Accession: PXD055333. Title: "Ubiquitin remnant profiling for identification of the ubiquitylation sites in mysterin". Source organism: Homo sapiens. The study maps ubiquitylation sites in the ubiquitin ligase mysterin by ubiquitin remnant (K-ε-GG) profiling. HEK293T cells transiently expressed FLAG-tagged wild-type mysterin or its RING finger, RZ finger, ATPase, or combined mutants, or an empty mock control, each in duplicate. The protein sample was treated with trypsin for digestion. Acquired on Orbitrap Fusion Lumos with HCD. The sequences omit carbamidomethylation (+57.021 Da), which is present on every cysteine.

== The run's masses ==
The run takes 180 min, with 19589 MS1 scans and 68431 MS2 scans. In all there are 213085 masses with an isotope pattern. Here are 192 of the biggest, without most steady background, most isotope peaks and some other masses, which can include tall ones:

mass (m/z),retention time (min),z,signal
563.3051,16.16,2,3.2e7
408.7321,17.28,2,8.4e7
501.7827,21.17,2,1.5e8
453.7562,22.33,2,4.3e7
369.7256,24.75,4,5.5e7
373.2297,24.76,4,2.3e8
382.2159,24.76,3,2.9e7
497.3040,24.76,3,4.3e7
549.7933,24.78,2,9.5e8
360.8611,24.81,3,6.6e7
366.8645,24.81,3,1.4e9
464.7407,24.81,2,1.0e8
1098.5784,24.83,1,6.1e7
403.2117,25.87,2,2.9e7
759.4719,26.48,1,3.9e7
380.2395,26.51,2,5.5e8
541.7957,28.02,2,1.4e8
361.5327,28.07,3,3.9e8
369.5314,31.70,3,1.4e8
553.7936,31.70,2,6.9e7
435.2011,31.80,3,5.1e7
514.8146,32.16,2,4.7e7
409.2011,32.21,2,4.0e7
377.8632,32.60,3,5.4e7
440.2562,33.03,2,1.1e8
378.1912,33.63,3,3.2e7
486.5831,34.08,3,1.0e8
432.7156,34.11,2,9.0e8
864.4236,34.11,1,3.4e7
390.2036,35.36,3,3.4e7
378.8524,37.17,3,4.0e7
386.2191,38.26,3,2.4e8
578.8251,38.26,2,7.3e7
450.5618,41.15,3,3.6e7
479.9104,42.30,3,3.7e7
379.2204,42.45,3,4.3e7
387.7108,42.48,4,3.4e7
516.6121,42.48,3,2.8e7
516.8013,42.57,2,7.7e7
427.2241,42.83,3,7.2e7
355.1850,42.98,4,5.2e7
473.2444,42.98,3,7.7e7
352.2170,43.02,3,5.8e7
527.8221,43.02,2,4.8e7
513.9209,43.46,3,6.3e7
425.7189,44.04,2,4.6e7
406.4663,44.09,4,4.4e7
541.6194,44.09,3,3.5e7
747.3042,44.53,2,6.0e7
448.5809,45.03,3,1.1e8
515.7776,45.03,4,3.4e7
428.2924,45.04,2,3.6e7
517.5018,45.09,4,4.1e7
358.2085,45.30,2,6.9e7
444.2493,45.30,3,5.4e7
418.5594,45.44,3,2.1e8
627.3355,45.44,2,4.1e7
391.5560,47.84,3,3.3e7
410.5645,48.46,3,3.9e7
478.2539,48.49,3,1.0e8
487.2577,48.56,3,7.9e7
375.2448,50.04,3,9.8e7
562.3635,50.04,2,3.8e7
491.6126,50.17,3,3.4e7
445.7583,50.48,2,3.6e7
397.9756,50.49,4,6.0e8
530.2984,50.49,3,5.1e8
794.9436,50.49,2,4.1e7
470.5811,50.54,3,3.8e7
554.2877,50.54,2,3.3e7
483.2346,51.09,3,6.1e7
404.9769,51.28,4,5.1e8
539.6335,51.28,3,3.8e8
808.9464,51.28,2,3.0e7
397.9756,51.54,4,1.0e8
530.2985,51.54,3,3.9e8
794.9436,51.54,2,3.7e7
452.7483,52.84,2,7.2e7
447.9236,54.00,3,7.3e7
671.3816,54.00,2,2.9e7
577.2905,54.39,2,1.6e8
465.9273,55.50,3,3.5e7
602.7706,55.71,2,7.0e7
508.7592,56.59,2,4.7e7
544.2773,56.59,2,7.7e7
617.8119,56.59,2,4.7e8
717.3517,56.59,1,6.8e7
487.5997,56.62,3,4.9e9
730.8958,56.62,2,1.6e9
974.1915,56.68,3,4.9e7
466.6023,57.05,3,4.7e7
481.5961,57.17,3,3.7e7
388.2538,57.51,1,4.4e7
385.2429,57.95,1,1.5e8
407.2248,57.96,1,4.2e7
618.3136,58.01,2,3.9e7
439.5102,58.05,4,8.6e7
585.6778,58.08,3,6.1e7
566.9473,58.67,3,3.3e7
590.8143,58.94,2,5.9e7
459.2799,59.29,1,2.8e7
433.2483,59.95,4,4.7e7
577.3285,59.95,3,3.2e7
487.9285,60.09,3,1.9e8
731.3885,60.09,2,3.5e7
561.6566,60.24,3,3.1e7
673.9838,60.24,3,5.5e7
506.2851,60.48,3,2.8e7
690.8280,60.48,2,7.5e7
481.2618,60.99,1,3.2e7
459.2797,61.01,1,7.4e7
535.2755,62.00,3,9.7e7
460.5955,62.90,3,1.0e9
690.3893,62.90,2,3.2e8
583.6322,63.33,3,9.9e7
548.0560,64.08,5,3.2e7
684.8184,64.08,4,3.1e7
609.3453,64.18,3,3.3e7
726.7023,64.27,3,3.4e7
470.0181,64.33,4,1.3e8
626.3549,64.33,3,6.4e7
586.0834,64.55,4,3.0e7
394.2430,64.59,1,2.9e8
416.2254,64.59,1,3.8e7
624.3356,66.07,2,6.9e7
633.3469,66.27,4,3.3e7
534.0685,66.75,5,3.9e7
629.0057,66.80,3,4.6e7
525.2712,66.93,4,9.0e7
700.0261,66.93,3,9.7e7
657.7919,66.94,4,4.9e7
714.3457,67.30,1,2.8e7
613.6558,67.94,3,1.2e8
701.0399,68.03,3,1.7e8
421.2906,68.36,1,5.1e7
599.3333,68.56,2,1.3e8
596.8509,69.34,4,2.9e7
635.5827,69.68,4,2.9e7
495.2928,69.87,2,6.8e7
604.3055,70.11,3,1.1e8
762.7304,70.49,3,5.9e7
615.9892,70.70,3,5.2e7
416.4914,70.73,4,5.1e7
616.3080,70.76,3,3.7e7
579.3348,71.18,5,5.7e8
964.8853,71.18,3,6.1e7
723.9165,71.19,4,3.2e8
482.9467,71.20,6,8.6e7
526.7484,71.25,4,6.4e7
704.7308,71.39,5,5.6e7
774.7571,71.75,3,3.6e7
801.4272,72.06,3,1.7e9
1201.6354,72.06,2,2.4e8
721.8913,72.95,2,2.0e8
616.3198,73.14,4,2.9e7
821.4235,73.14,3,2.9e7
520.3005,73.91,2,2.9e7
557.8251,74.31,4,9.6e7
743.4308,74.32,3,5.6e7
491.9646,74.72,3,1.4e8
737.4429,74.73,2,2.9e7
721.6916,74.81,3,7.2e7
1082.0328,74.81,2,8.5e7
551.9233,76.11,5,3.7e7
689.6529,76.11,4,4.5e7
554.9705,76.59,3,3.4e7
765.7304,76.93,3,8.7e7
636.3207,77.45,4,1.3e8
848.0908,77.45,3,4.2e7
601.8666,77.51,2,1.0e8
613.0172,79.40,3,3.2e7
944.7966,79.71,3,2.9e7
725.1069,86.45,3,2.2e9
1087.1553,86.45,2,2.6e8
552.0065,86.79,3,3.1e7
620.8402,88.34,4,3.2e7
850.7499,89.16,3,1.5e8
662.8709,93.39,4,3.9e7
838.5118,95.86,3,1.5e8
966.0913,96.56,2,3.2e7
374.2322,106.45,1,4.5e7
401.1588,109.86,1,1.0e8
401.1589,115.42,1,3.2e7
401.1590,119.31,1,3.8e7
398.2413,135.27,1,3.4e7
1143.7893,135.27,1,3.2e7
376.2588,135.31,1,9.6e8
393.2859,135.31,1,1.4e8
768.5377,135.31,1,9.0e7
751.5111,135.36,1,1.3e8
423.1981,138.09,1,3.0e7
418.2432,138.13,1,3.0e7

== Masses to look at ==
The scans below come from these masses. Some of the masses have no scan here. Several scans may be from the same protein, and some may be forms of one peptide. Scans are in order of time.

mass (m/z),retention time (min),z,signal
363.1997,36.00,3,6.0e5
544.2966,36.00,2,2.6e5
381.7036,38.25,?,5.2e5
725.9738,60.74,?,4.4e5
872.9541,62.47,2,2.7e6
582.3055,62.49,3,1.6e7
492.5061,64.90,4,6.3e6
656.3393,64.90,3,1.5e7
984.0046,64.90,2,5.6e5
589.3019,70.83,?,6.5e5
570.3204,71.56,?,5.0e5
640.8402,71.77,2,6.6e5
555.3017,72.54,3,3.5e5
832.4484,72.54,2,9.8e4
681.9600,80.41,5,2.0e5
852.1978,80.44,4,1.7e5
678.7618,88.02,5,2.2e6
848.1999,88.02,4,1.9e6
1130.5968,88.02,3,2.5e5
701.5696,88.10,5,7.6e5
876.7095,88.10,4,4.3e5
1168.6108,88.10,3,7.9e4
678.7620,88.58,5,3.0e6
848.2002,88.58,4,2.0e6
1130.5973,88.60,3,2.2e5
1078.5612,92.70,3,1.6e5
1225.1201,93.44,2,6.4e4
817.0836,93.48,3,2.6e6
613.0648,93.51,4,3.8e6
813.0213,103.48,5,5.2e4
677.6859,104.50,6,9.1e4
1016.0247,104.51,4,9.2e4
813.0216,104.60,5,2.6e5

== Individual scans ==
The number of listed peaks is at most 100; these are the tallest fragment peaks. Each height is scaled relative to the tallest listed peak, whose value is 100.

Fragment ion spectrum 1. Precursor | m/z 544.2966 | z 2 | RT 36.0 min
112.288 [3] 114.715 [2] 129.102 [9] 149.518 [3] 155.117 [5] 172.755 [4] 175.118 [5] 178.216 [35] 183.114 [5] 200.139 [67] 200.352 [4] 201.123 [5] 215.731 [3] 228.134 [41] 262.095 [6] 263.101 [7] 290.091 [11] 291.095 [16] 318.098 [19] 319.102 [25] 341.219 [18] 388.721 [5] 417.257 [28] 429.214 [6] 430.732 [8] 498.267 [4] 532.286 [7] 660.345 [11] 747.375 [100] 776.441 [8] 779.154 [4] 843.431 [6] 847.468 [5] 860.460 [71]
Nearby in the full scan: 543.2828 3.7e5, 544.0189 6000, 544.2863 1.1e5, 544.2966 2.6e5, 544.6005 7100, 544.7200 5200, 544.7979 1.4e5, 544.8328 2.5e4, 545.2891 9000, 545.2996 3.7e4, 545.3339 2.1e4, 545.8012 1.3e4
What each peak is: 175.118 is y1+, 417.257 is y2+, 532.286 is y3+, 660.345 is y4+, 747.375 is y5+, 860.460 is y6+, 430.732 is y6++, 228.134 is b2+, 341.219 is b3+, 843.431 is y6-NH3+, 200.139 is a2+, 183.114 is int(IS-H2O), 201.123 is int(IS)
Candidate: NLISQDK(+114.04)R (prob. 99%)

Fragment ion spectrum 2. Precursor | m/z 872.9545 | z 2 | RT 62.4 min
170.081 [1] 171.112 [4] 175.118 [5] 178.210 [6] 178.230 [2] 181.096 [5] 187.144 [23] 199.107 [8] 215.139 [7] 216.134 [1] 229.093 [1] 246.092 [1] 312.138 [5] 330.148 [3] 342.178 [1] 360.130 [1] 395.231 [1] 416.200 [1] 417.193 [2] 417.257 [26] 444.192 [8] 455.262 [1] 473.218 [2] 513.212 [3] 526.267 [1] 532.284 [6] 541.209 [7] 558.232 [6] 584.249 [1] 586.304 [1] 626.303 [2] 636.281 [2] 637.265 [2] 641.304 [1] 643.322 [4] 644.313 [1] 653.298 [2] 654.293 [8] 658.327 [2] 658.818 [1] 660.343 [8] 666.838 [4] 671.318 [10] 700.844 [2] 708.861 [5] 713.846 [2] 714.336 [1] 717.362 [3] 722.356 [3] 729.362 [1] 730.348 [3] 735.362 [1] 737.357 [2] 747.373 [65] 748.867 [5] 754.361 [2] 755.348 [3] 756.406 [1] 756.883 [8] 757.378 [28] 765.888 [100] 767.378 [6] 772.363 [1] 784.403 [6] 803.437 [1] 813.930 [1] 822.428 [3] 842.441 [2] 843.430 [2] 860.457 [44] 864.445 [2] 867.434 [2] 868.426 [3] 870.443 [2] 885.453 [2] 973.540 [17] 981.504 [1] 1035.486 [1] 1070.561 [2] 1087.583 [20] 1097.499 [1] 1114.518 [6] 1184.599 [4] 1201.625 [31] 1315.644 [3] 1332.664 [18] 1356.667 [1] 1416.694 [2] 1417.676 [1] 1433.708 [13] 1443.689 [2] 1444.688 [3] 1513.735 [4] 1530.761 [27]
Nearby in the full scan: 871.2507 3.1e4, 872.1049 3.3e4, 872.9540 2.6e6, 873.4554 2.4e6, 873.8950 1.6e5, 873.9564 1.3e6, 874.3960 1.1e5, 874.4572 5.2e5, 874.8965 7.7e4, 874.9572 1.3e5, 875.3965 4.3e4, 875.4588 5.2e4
Against scan 1, the neutral mass is about 657.32 Da heavier. Shared peaks include scan 1's y1+, y2+, y3+, y4+, y5+ and y6+. Shifted by that mass: scan 1's b2+ to 885.453 (b8+ here).
What each peak is: 175.118 is y1+, 417.257 is y2+, 532.284 is y3+, 660.343 is y4+, 747.373 is y5+, 860.457 is y6+, 973.540 is y7+, 1087.583 is y8+, 1201.625 is y9+, 1332.664 is y10+, 666.838 is y10++, 1433.708 is y11+, 717.362 is y11++, 1530.761 is y12+, 765.888 is y12++, 822.428 is y13++, 215.139 is b2+, 658.327 is b6+, 772.363 is b7+, 885.453 is b8+, 729.362 is y5-H2O+, 730.348 is y5-NH3+, 842.441 is y6-H2O+, 843.430 is y6-NH3+, 1070.561 is y8-NH3+, 1184.599 is y9-NH3+, 1315.644 is y10-NH3+, 1416.694 is y11-NH3+, 1513.735 is y12-NH3+, 756.883 is y12-H2O++, 757.378 is y12-NH3++, 395.231 is b4-H2O+, 526.267 is b5-H2O+, 754.361 is b7-H2O+, 867.434 is b8-H2O+, 868.426 is b8-NH3+, 981.504 is b9-NH3+, 187.144 is a2+, 864.445 is precursor-NH3++, 171.112 is int(PT-CO), 181.096 is int(PT-H2O), 199.107 is int(PT), 229.093 is int(NN), 246.092 is int(MN), 312.138 is int(PTM-H2O), 330.148 is int(PTM), 342.178 is int(NNL), 360.130 is int(MNN), 444.192 is int(PTMN), 455.262 is int(NNLI), 473.218 is int(MNNL), 558.232 is int(PTMNN), 671.318 is int(PTMNNL)
Candidate: TLPTMNNLISQDK(+114.04)R (prob. 99%)

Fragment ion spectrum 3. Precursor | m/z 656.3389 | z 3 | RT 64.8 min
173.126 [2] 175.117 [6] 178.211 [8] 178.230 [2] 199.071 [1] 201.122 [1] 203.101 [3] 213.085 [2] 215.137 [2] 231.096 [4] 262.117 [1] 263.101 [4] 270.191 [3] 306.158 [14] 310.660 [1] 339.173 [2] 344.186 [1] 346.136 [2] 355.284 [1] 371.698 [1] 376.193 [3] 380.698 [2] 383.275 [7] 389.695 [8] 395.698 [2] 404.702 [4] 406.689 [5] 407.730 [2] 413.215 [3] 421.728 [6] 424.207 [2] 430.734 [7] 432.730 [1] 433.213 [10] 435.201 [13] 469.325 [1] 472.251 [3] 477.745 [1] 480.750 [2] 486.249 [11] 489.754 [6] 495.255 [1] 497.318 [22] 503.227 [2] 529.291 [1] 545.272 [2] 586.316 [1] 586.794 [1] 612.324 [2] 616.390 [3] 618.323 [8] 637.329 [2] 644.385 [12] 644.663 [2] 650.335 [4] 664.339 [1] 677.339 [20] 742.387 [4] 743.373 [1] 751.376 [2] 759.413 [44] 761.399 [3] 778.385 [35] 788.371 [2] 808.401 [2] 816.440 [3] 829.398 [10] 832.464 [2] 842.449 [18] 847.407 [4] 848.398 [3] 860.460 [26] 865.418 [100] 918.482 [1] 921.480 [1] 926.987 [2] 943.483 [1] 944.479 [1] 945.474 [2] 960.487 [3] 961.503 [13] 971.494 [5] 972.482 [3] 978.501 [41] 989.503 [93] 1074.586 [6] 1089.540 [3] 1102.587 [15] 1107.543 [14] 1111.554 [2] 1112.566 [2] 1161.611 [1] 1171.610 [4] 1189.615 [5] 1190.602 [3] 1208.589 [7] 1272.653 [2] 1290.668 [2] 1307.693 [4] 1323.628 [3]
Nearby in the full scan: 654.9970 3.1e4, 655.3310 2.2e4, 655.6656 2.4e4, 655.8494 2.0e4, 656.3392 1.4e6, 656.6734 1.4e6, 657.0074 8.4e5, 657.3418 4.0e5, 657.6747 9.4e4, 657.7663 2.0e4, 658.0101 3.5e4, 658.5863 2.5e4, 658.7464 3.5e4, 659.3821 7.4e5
What each peak is: 175.117 is y1+, 306.158 is y2+, 435.201 is y3+, 677.339 is y4+, 339.173 is y4++, 778.385 is y5+, 389.695 is y5++, 865.418 is y6+, 433.213 is y6++, 978.501 is y7+, 489.754 is y7++, 1107.543 is y8+, 1208.589 is y9+, 1323.628 is y10+, 270.191 is b2+, 383.275 is b3+, 497.318 is b4+, 644.385 is b5+, 759.413 is b6+, 860.460 is b7+, 430.734 is b7++, 989.503 is b8+, 495.255 is b8++, 1102.587 is b9+, 1189.615 is b10+, 1290.668 is b11+, 847.407 is y6-H2O+, 848.398 is y6-NH3+, 424.207 is y6-H2O++, 960.487 is y7-H2O+, 480.750 is y7-H2O++, 1089.540 is y8-H2O+, 545.272 is y8-H2O++, 742.387 is b6-NH3+, 371.698 is b6-NH3++, 842.449 is b7-H2O+, 421.728 is b7-H2O++, 971.494 is b8-H2O+, 972.482 is b8-NH3+, 486.249 is b8-H2O++, 1171.610 is b10-H2O+, 586.794 is b10-NH3++, 1272.653 is b11-H2O+, 637.329 is b11-NH3++, 355.284 is a3+, 469.325 is a4+, 616.390 is a5+, 832.464 is a7+, 961.503 is a8+, 1074.586 is a9+, 650.335 is precursor-H2O+++, 173.126 is int(LS-CO), 201.122 is int(LS), 203.101 is int(TE-CO), 213.085 is int(TE-H2O), 231.096 is int(TE), 262.117 is int(NF), 263.101 is int(FD), 503.227 is int(K(+114.04)EM)
Candidate: RLLNFDTELSTK(+114.04)EMR (prob. 99%)

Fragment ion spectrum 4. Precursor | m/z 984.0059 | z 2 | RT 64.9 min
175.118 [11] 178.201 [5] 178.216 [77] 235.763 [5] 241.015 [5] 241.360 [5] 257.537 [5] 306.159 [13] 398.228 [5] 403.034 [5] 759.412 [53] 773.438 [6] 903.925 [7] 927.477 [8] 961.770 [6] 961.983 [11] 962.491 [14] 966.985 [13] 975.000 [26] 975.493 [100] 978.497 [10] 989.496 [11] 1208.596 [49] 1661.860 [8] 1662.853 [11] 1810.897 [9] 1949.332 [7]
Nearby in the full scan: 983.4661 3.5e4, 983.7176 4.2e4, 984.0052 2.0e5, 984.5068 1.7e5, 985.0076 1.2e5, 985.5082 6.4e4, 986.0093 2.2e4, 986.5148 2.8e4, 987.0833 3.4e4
The same neutral mass as scan 3, in a different charge state and at about the same time. Recurring here: scan 3's b6+, b8+, y1+, y2+, y7+ and y9+.
What each peak is: 175.118 is y1+, 306.159 is y2+, 978.497 is y7+, 1208.596 is y9+, 1810.897 is y14+, 759.412 is b6+, 989.496 is b8+, 1661.860 is b13+, 975.000 is precursor-H2O++, 975.493 is precursor-NH3++, 1662.853 is b13+ M+1
Candidate: RLLNFDTELSTK(+114.04)EMR (prob. 90%)

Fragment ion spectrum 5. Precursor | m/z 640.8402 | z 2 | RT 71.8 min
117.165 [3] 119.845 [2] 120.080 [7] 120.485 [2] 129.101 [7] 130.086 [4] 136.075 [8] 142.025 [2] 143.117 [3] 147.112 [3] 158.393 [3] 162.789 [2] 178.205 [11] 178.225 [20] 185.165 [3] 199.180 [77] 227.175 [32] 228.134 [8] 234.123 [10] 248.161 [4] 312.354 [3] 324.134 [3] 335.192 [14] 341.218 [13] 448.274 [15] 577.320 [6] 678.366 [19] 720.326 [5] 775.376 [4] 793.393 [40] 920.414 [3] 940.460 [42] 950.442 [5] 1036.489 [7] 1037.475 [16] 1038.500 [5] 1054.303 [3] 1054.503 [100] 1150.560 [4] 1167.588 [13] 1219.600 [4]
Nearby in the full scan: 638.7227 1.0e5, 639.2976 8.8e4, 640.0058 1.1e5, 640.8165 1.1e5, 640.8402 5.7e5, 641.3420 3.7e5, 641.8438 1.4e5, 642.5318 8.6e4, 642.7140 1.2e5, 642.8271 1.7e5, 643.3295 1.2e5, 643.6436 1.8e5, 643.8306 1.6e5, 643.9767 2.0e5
What each peak is: 147.112 is y1+, 248.161 is y2+, 335.192 is y3+, 448.274 is y4+, 577.320 is y5+, 678.366 is y6+, 793.393 is y7+, 940.460 is y8+, 1054.503 is y9+, 1167.588 is y10+, 227.175 is b2+, 341.218 is b3+, 129.101 is y1-H2O+, 130.086 is y1-NH3+, 775.376 is y7-H2O+, 1036.489 is y9-H2O+, 1037.475 is y9-NH3+, 1150.560 is y10-NH3+, 199.180 is a2+, 228.134 is int(LN), 120.080 is F immonium
Candidate: LLNFDTELSTK (prob. 99%)

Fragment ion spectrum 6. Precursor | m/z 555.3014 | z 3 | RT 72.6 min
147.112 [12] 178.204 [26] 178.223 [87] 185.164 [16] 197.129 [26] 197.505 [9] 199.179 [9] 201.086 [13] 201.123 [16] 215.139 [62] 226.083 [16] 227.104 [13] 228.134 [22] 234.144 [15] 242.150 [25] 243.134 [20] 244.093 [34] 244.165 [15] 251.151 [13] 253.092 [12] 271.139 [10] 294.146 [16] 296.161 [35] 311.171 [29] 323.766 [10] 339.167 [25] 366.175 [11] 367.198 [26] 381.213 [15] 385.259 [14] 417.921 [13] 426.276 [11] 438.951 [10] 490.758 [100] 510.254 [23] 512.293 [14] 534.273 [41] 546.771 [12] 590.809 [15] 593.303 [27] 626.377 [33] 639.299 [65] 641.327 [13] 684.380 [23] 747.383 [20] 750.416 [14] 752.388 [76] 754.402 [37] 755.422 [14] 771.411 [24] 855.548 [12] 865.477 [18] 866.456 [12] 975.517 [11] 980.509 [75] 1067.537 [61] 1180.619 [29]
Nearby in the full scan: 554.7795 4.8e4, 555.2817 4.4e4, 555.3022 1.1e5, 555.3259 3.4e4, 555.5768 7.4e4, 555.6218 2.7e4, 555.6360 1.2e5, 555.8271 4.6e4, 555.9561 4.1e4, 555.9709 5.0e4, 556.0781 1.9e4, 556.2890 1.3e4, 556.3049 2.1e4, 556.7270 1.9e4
What each peak is: 147.112 is y1+, 512.293 is y4+, 641.327 is y5+, 754.402 is y6+, 980.509 is y8+, 490.758 is y8++, 1067.537 is y9+, 534.273 is y9++, 1180.619 is y10+, 590.809 is y10++, 243.134 is b2+, 684.380 is b7+, 296.161 is b3-H2O+, 367.198 is b4-H2O+, 215.139 is a2+, 242.150 is int(AAV), 366.175 is int(HLD)
Candidate: EIAAVISPELEHLDK (prob. 99%)

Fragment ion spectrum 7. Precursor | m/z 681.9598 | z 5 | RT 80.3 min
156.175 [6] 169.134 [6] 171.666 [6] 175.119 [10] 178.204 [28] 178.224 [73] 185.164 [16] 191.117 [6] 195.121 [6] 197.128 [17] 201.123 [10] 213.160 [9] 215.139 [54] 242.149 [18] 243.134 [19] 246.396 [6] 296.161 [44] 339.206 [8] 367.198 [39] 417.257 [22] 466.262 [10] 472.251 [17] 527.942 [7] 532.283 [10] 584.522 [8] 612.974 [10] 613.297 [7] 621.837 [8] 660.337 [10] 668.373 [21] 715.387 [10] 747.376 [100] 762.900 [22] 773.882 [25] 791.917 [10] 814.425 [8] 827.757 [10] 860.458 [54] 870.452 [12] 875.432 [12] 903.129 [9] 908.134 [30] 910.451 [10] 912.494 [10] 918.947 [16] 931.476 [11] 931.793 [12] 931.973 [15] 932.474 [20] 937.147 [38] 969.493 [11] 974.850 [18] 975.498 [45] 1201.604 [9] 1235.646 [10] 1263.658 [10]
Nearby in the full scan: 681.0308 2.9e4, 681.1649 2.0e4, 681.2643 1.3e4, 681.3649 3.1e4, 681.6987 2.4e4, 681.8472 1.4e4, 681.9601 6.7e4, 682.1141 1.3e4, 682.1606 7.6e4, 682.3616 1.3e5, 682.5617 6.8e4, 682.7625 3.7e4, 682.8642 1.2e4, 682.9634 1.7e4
Against scan 2, this peptide measures about 1660.87 Da heavier. Recurring here: scan 2's y1+, y2+, y3+, y4+, y5+ and y6+.
What each peak is: 175.119 is y1+, 417.257 is y2+, 532.283 is y3+, 660.337 is y4+, 747.376 is y5+, 860.458 is y6+, 773.882 is y12++, 908.134 is y22+++, 937.147 is y23+++, 974.850 is y24+++, 243.134 is b2+, 296.161 is b3-H2O+, 367.198 is b4-H2O+, 466.262 is b5-H2O+, 215.139 is a2+, 185.164 is int(VI-CO), 201.123 is int(IS), 213.160 is int(VI), 242.149 is int(AAV)
Candidate: EIAAVISPELEHLDKTLPTM(+15.99)NNLISQDK(+114.04)R (prob. 90%)

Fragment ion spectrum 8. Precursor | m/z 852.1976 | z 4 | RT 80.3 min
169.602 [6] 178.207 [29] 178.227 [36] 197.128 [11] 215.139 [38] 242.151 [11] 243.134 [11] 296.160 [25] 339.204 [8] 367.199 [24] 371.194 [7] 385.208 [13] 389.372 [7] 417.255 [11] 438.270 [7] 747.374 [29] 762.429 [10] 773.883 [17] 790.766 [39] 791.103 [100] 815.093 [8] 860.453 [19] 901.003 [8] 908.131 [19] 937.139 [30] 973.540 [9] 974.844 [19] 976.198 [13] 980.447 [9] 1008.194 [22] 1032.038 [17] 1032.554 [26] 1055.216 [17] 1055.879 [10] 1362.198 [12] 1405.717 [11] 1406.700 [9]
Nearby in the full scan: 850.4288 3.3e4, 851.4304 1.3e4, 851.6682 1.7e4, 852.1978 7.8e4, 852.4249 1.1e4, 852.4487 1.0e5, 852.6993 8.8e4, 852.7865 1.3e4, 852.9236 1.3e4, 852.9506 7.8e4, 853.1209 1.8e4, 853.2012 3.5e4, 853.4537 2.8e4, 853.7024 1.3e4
Same neutral mass as scan 7, at another charge and at about the same time. Shared peaks include that scan's b2+, y2+, y5+, y6+, y12++, y22+++, y23+++ and y24+++.
What each peak is: 417.255 is y2+, 747.374 is y5+, 860.453 is y6+, 973.540 is y7+, 773.883 is y12++, 908.131 is y22+++, 937.139 is y23+++, 974.844 is y24+++, 1055.216 is y27+++, 243.134 is b2+, 385.208 is b4+, 296.160 is b3-H2O+, 367.199 is b4-H2O+, 215.139 is a2+, 242.151 is int(AAV)
Candidate: EIAAVISPELEHLDKTLPTM(+15.99)NNLISQDK(+114.04)R (prob. 90%)

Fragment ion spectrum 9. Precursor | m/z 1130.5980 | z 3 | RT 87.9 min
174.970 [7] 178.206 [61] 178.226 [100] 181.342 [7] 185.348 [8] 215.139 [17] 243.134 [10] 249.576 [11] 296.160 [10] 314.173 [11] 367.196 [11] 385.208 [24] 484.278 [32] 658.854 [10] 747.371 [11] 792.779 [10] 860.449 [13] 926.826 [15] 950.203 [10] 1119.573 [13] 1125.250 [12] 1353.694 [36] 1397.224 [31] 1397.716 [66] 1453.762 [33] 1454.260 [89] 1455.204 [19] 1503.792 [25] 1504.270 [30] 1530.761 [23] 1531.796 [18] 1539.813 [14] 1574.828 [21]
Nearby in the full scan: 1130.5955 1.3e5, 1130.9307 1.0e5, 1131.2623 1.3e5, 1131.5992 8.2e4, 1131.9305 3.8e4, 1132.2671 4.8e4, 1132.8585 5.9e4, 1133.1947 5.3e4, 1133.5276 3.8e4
Against scan 8, the neutral mass is about 15.99 Da lighter. Shared peaks include scan 8's b2+, b4+, y5+ and y6+.
What each peak is: 747.371 is y5+, 860.449 is y6+, 1530.761 is y12+, 1119.573 is y18++, 1353.694 is y22++, 1397.224 is y23++, 1453.762 is y24++, 243.134 is b2+, 314.173 is b3+, 385.208 is b4+, 484.278 is b5+, 296.160 is b3-H2O+, 367.196 is b4-H2O+, 215.139 is a2+, 1397.716 is y23++ M+1, 1454.260 is y24++ M+1
Candidate: EIAAVISPELEHLDKTLPTMNNLISQDK(+114.04)R (prob. 90%)

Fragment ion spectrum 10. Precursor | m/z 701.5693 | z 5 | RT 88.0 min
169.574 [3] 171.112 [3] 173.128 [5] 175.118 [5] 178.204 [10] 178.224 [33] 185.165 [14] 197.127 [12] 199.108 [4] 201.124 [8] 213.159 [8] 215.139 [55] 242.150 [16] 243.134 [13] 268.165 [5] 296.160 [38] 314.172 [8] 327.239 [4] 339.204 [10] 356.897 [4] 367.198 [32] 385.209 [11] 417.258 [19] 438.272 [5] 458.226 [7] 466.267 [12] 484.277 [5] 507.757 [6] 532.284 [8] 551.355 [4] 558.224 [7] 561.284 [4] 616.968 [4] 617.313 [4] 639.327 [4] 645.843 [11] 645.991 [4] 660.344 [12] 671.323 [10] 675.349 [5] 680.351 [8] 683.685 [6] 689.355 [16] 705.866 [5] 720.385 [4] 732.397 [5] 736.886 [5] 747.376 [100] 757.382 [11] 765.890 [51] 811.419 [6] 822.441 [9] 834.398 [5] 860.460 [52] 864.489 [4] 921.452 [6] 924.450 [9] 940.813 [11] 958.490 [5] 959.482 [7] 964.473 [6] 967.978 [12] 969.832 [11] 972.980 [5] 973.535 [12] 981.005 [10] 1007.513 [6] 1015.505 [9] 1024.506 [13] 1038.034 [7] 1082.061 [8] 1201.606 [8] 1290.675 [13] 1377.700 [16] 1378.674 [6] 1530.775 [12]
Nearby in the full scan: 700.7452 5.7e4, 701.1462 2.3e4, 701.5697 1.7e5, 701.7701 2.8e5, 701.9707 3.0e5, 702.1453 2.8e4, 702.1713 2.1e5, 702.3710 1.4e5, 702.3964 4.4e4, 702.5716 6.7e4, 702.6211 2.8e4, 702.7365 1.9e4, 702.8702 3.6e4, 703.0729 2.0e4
Compared with scan 9, the neutral mass is about 114.04 Da heavier. The peaks in common include that scan's b2+, b3+, b4+, b5+, y5+, y6+ and y12+.
What each peak is: 175.118 is y1+, 417.258 is y2+, 532.284 is y3+, 660.344 is y4+, 747.376 is y5+, 860.460 is y6+, 973.535 is y7+, 1530.775 is y12+, 765.890 is y12++, 822.441 is y13++, 940.813 is y22+++, 969.832 is y23+++, 1007.513 is y24+++, 243.134 is b2+, 314.172 is b3+, 385.209 is b4+, 484.277 is b5+, 757.382 is y12-NH3++, 296.160 is b3-H2O+, 367.198 is b4-H2O+, 466.267 is b5-H2O+, 215.139 is a2+, 171.112 is int(AV), 173.128 is int(IS-CO), 185.165 is int(VI-CO), 199.108 is int(PT), 201.124 is int(IS), 213.159 is int(VI), 242.150 is int(AAV), 671.323 is int(PTMNNL)
Candidate: EIAAVISPELEHLDK(+114.04)TLPTMNNLISQDK(+114.04)R (prob. 85%)

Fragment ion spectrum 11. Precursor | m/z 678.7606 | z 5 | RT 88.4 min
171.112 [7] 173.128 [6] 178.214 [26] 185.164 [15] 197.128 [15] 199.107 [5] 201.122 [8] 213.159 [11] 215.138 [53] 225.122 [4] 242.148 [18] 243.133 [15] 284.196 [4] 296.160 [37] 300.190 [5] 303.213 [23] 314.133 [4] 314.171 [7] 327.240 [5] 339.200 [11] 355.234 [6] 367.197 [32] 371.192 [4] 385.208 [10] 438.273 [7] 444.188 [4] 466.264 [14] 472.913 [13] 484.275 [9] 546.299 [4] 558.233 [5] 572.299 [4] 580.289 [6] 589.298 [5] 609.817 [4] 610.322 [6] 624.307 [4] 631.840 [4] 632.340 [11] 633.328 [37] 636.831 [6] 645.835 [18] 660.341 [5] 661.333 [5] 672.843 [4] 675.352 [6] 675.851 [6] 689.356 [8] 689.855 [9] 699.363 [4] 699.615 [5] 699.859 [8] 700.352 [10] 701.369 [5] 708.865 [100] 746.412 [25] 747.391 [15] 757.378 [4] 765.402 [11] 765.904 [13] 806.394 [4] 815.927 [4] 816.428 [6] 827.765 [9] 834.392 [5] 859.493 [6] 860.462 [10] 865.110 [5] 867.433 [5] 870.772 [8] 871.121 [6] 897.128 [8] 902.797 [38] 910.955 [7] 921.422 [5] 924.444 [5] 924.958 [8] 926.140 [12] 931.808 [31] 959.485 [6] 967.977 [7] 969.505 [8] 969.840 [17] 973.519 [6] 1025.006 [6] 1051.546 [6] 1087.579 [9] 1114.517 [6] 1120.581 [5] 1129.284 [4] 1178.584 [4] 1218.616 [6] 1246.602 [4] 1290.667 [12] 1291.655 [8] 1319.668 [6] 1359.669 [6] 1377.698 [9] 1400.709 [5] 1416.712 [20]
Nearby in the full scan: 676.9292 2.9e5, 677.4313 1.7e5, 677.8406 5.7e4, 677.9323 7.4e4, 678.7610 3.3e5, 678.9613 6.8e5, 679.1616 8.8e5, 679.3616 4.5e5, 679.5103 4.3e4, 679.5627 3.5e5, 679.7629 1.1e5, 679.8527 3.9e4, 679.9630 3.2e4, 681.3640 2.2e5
The same neutral mass as scan 9, in a different charge state and at about the same time. A modification may sit on another residue here, which would move the fragments between the two sites. Recurring here: that scan's b2+, b3+, b4+ and b5+.
What each peak is: 303.213 is y2+, 546.299 is y4+, 633.328 is y5+, 746.412 is y6+, 859.493 is y7+, 1087.579 is y9+, 1218.616 is y10+, 609.817 is y10++, 1319.668 is y11+, 660.341 is y11++, 1416.712 is y12+, 708.865 is y12++, 472.913 is y12+++, 765.402 is y13++, 815.927 is y14++, 902.797 is y22+++, 931.808 is y23+++, 969.505 is y24+++, 243.133 is b2+, 314.171 is b3+, 385.208 is b4+, 484.275 is b5+, 699.859 is y12-H2O++, 700.352 is y12-NH3++, 225.122 is b2-H2O+, 296.160 is b3-H2O+, 367.197 is b4-H2O+, 466.264 is b5-H2O+, 215.138 is a2+, 675.352 is precursor-NH3^5, 171.112 is int(AV), 173.128 is int(IS-CO), 185.164 is int(VI-CO), 199.107 is int(PT), 201.122 is int(IS), 213.159 is int(VI), 242.148 is int(AAV), 284.196 is int(AVI), 300.190 is int(VIS), 314.133 is int(SPE), 355.234 is int(IAAV), 444.188 is int(PTMN), 558.233 is int(PTMNN), 572.299 is int(LDK(+114.04)T), 610.322 is y10++ M+1, 765.904 is y13++ M+1, 816.428 is y14++ M+1, 969.840 is y24+++ M+1
Candidate: EIAAVISPELEHLDK(+114.04)TLPTMNNLISQDKR (prob. 99%)

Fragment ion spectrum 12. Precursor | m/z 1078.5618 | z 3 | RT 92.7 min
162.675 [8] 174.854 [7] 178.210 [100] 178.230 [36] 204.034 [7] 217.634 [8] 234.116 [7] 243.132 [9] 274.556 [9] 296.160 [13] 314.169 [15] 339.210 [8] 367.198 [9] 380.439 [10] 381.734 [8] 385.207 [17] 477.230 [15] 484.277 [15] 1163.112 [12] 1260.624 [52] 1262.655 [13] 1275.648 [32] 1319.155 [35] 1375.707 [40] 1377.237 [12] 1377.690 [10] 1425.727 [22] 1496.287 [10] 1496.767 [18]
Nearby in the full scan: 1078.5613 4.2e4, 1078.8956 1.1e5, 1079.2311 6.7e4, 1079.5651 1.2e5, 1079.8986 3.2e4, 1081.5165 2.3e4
Against scan 11, this peptide measures about 156.10 Da lighter. The peaks in common include that scan's b2+, b3+, b4+ and b5+. Shifted by that mass: scan 11's y5+ to 477.230 (y4+ here), y12+ to 1260.624 (y11+ here).
What each peak is: 477.230 is y4+, 1260.624 is y11+, 1275.648 is y21++, 1319.155 is y22++, 1375.707 is y23++, 1496.287 is y26++, 243.132 is b2+, 314.169 is b3+, 385.207 is b4+, 484.277 is b5+, 296.160 is b3-H2O+, 367.198 is b4-H2O+
Candidate: EIAAVISPELEHLDK(+114.04)TLPTMNNLISQDK (prob. 90%)

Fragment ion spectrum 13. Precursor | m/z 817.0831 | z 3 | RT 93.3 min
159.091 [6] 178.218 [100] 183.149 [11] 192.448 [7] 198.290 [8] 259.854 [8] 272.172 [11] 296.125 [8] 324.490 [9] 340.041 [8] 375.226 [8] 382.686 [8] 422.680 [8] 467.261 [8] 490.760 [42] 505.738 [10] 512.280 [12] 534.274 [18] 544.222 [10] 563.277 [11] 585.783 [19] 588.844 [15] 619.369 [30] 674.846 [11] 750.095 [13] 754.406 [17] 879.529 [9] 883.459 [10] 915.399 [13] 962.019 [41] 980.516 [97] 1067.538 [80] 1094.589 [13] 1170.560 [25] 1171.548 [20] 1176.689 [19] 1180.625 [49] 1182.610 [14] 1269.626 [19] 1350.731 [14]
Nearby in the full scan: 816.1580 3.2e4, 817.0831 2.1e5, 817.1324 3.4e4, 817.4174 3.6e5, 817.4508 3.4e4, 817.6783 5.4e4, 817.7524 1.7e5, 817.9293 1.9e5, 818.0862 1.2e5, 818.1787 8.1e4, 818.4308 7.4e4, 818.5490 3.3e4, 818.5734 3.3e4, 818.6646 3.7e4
Against scan 6, the neutral mass is about 785.35 Da heavier. Recurring here: that scan's y4+, y6+, y8+, y8++, y9+, y9++ and y10+.
What each peak is: 375.226 is y3+, 512.280 is y4+, 754.406 is y6+, 883.459 is y7+, 980.516 is y8+, 490.760 is y8++, 1067.538 is y9+, 534.274 is y9++, 1180.625 is y10+, 1350.731 is y12+, 544.222 is b4+, 915.399 is b6+, 1170.560 is b9+, 585.783 is b9++, 1269.626 is b10+, 505.738 is b7-H2O++, 159.091 is W immonium
Candidate: NNWEK(+114.04)EIAAVISPELEHLDK (prob. 99%)

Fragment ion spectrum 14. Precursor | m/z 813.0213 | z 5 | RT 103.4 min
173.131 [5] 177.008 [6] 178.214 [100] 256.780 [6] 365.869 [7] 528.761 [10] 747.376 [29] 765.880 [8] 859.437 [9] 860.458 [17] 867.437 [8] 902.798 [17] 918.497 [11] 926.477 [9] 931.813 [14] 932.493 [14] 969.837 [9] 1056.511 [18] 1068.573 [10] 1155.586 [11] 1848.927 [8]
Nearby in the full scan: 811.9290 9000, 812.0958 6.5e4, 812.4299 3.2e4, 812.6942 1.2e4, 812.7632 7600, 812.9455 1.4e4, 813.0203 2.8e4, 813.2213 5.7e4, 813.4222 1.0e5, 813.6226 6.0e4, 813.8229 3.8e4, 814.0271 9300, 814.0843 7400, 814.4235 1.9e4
Compared with scan 10, the neutral mass is about 557.26 Da heavier. The peaks in common include scan 10's y5+, y6+ and y12++.
What each peak is: 747.376 is y5+, 860.458 is y6+, 765.880 is y12++, 902.798 is y22+++, 931.813 is y23+++, 1056.511 is b9+, 528.761 is b9++, 1155.586 is b10+
Candidate: NNWEKEIAAVISPELEHLDKTLPTMNNLISQDK(+114.04)R (prob. 60%)

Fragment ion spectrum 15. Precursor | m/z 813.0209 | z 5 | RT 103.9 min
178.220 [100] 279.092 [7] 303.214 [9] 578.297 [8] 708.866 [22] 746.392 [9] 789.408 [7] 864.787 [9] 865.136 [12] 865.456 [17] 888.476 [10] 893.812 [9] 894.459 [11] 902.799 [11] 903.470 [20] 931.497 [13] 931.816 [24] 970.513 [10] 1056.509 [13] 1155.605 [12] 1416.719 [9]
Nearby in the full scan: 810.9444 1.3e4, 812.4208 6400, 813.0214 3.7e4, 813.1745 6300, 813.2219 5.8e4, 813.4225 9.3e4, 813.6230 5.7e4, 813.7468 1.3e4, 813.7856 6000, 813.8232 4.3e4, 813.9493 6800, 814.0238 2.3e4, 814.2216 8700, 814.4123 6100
Relative to scan 11, the neutral mass is about 671.30 Da heavier. Recurring here: scan 11's y2+, y12+, y12++, y22+++ and y23+++. Shifted by that mass: that scan's b4+ to 1056.509 (b9+ here).
What each peak is: 303.214 is y2+, 1416.719 is y12+, 708.866 is y12++, 902.799 is y22+++, 931.816 is y23+++, 1056.509 is b9+, 578.297 is b10++
Candidate: NNWEKEIAAVISPELEHLDK(+114.04)TLPTMNNLISQDKR (prob. 55%)

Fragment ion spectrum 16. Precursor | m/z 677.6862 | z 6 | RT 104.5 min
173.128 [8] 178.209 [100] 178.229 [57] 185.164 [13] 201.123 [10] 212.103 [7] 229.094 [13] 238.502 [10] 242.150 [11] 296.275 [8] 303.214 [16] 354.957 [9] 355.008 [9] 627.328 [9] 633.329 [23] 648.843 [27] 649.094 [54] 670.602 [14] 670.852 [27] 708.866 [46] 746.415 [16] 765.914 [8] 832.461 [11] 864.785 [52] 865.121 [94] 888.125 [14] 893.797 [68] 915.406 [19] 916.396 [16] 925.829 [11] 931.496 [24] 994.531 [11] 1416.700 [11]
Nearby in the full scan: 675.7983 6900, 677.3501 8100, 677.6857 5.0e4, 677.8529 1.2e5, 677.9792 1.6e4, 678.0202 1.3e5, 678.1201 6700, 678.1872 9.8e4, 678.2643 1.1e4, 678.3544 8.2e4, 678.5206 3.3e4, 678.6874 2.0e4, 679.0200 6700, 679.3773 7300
Relative to scan 11, this peptide measures about 671.31 Da heavier. Shared peaks include that scan's y2+, y5+, y6+ and y12++.
What each peak is: 303.214 is y2+, 633.329 is y5+, 746.415 is y6+, 708.866 is y12++, 864.785 is y22+++, 893.797 is y23+++, 931.496 is y24+++, 229.094 is b2+, 915.406 is b6+, 242.150 is int(AAV), 865.121 is y22+++ M+1
Candidate: NNWEK(+114.04)EIAAVISPELEHLDKTLPTMNNLISQDKR (prob. 85%); alternatively NNWEKEIAAVISPELEHLDK(+114.04)TLPTMNNLISQDKR (prob. 5%)
Same sequence; the site is what is uncertain.

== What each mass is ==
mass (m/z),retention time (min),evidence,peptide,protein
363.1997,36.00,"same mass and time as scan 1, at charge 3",NLISQDK(+114.04)R,RNF213
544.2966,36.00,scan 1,NLISQDK(+114.04)R,RNF213
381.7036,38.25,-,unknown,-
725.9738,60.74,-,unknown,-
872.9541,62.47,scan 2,TLPTMNNLISQDK(+114.04)R,RNF213
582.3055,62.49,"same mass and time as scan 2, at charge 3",TLPTMNNLISQDK(+114.04)R,RNF213
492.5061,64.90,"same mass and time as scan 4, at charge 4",RLLNFDTELSTK(+114.04)EMR,RNF213
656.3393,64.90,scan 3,RLLNFDTELSTK(+114.04)EMR,RNF213
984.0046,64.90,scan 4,RLLNFDTELSTK(+114.04)EMR,RNF213
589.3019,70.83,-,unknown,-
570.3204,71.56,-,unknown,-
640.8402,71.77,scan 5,LLNFDTELSTK,RNF213
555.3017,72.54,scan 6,EIAAVISPELEHLDK,RNF213
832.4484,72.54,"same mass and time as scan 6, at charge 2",EIAAVISPELEHLDK,RNF213
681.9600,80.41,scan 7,EIAAVISPELEHLDKTLPTM(+15.99)NNLISQDK(+114.04)R,RNF213
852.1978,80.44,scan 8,EIAAVISPELEHLDKTLPTM(+15.99)NNLISQDK(+114.04)R,RNF213
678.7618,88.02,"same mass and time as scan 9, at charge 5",EIAAVISPELEHLDKTLPTMNNLISQDK(+114.04)R,RNF213
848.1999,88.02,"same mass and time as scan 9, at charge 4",EIAAVISPELEHLDKTLPTMNNLISQDK(+114.04)R,RNF213
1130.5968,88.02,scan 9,EIAAVISPELEHLDKTLPTMNNLISQDK(+114.04)R,RNF213
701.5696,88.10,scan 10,EIAAVISPELEHLDK(+114.04)TLPTMNNLISQDK(+114.04)R,RNF213
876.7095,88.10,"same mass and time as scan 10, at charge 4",EIAAVISPELEHLDK(+114.04)TLPTMNNLISQDK(+114.04)R,RNF213
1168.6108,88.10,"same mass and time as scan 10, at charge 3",EIAAVISPELEHLDK(+114.04)TLPTMNNLISQDK(+114.04)R,RNF213
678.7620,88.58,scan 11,EIAAVISPELEHLDK(+114.04)TLPTMNNLISQDKR,RNF213
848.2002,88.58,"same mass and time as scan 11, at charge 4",EIAAVISPELEHLDK(+114.04)TLPTMNNLISQDKR,RNF213
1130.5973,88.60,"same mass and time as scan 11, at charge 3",EIAAVISPELEHLDK(+114.04)TLPTMNNLISQDKR,RNF213
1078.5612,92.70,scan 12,EIAAVISPELEHLDK(+114.04)TLPTMNNLISQDK,RNF213
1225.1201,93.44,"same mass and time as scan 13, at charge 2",NNWEK(+114.04)EIAAVISPELEHLDK,RNF213
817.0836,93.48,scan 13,NNWEK(+114.04)EIAAVISPELEHLDK,RNF213
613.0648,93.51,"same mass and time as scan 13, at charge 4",NNWEK(+114.04)EIAAVISPELEHLDK,RNF213
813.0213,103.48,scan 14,NNWEKEIAAVISPELEHLDKTLPTMNNLISQDK(+114.04)R (uncertain),"RNF213, if the peptide is right"
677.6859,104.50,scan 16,NNWEK(+114.04)EIAAVISPELEHLDKTLPTMNNLISQDKR (site uncertain),RNF213
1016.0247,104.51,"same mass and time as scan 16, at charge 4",NNWEK(+114.04)EIAAVISPELEHLDKTLPTMNNLISQDKR (site uncertain),RNF213
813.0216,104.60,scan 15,NNWEKEIAAVISPELEHLDK(+114.04)TLPTMNNLISQDKR (uncertain),"RNF213, if the peptide is right"

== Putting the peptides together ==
- Scans 1, 2, 3, 4, 5, 6, 7, 8, 9, 10, 11, 12, 13 and 16: 9 peptides of E3 ubiquitin-protein ligase RNF213 (RNF213, Q63HN8). These scans cover residues 4660-4708 of its 5207 residues. Scans 14 and 15 may belong here too.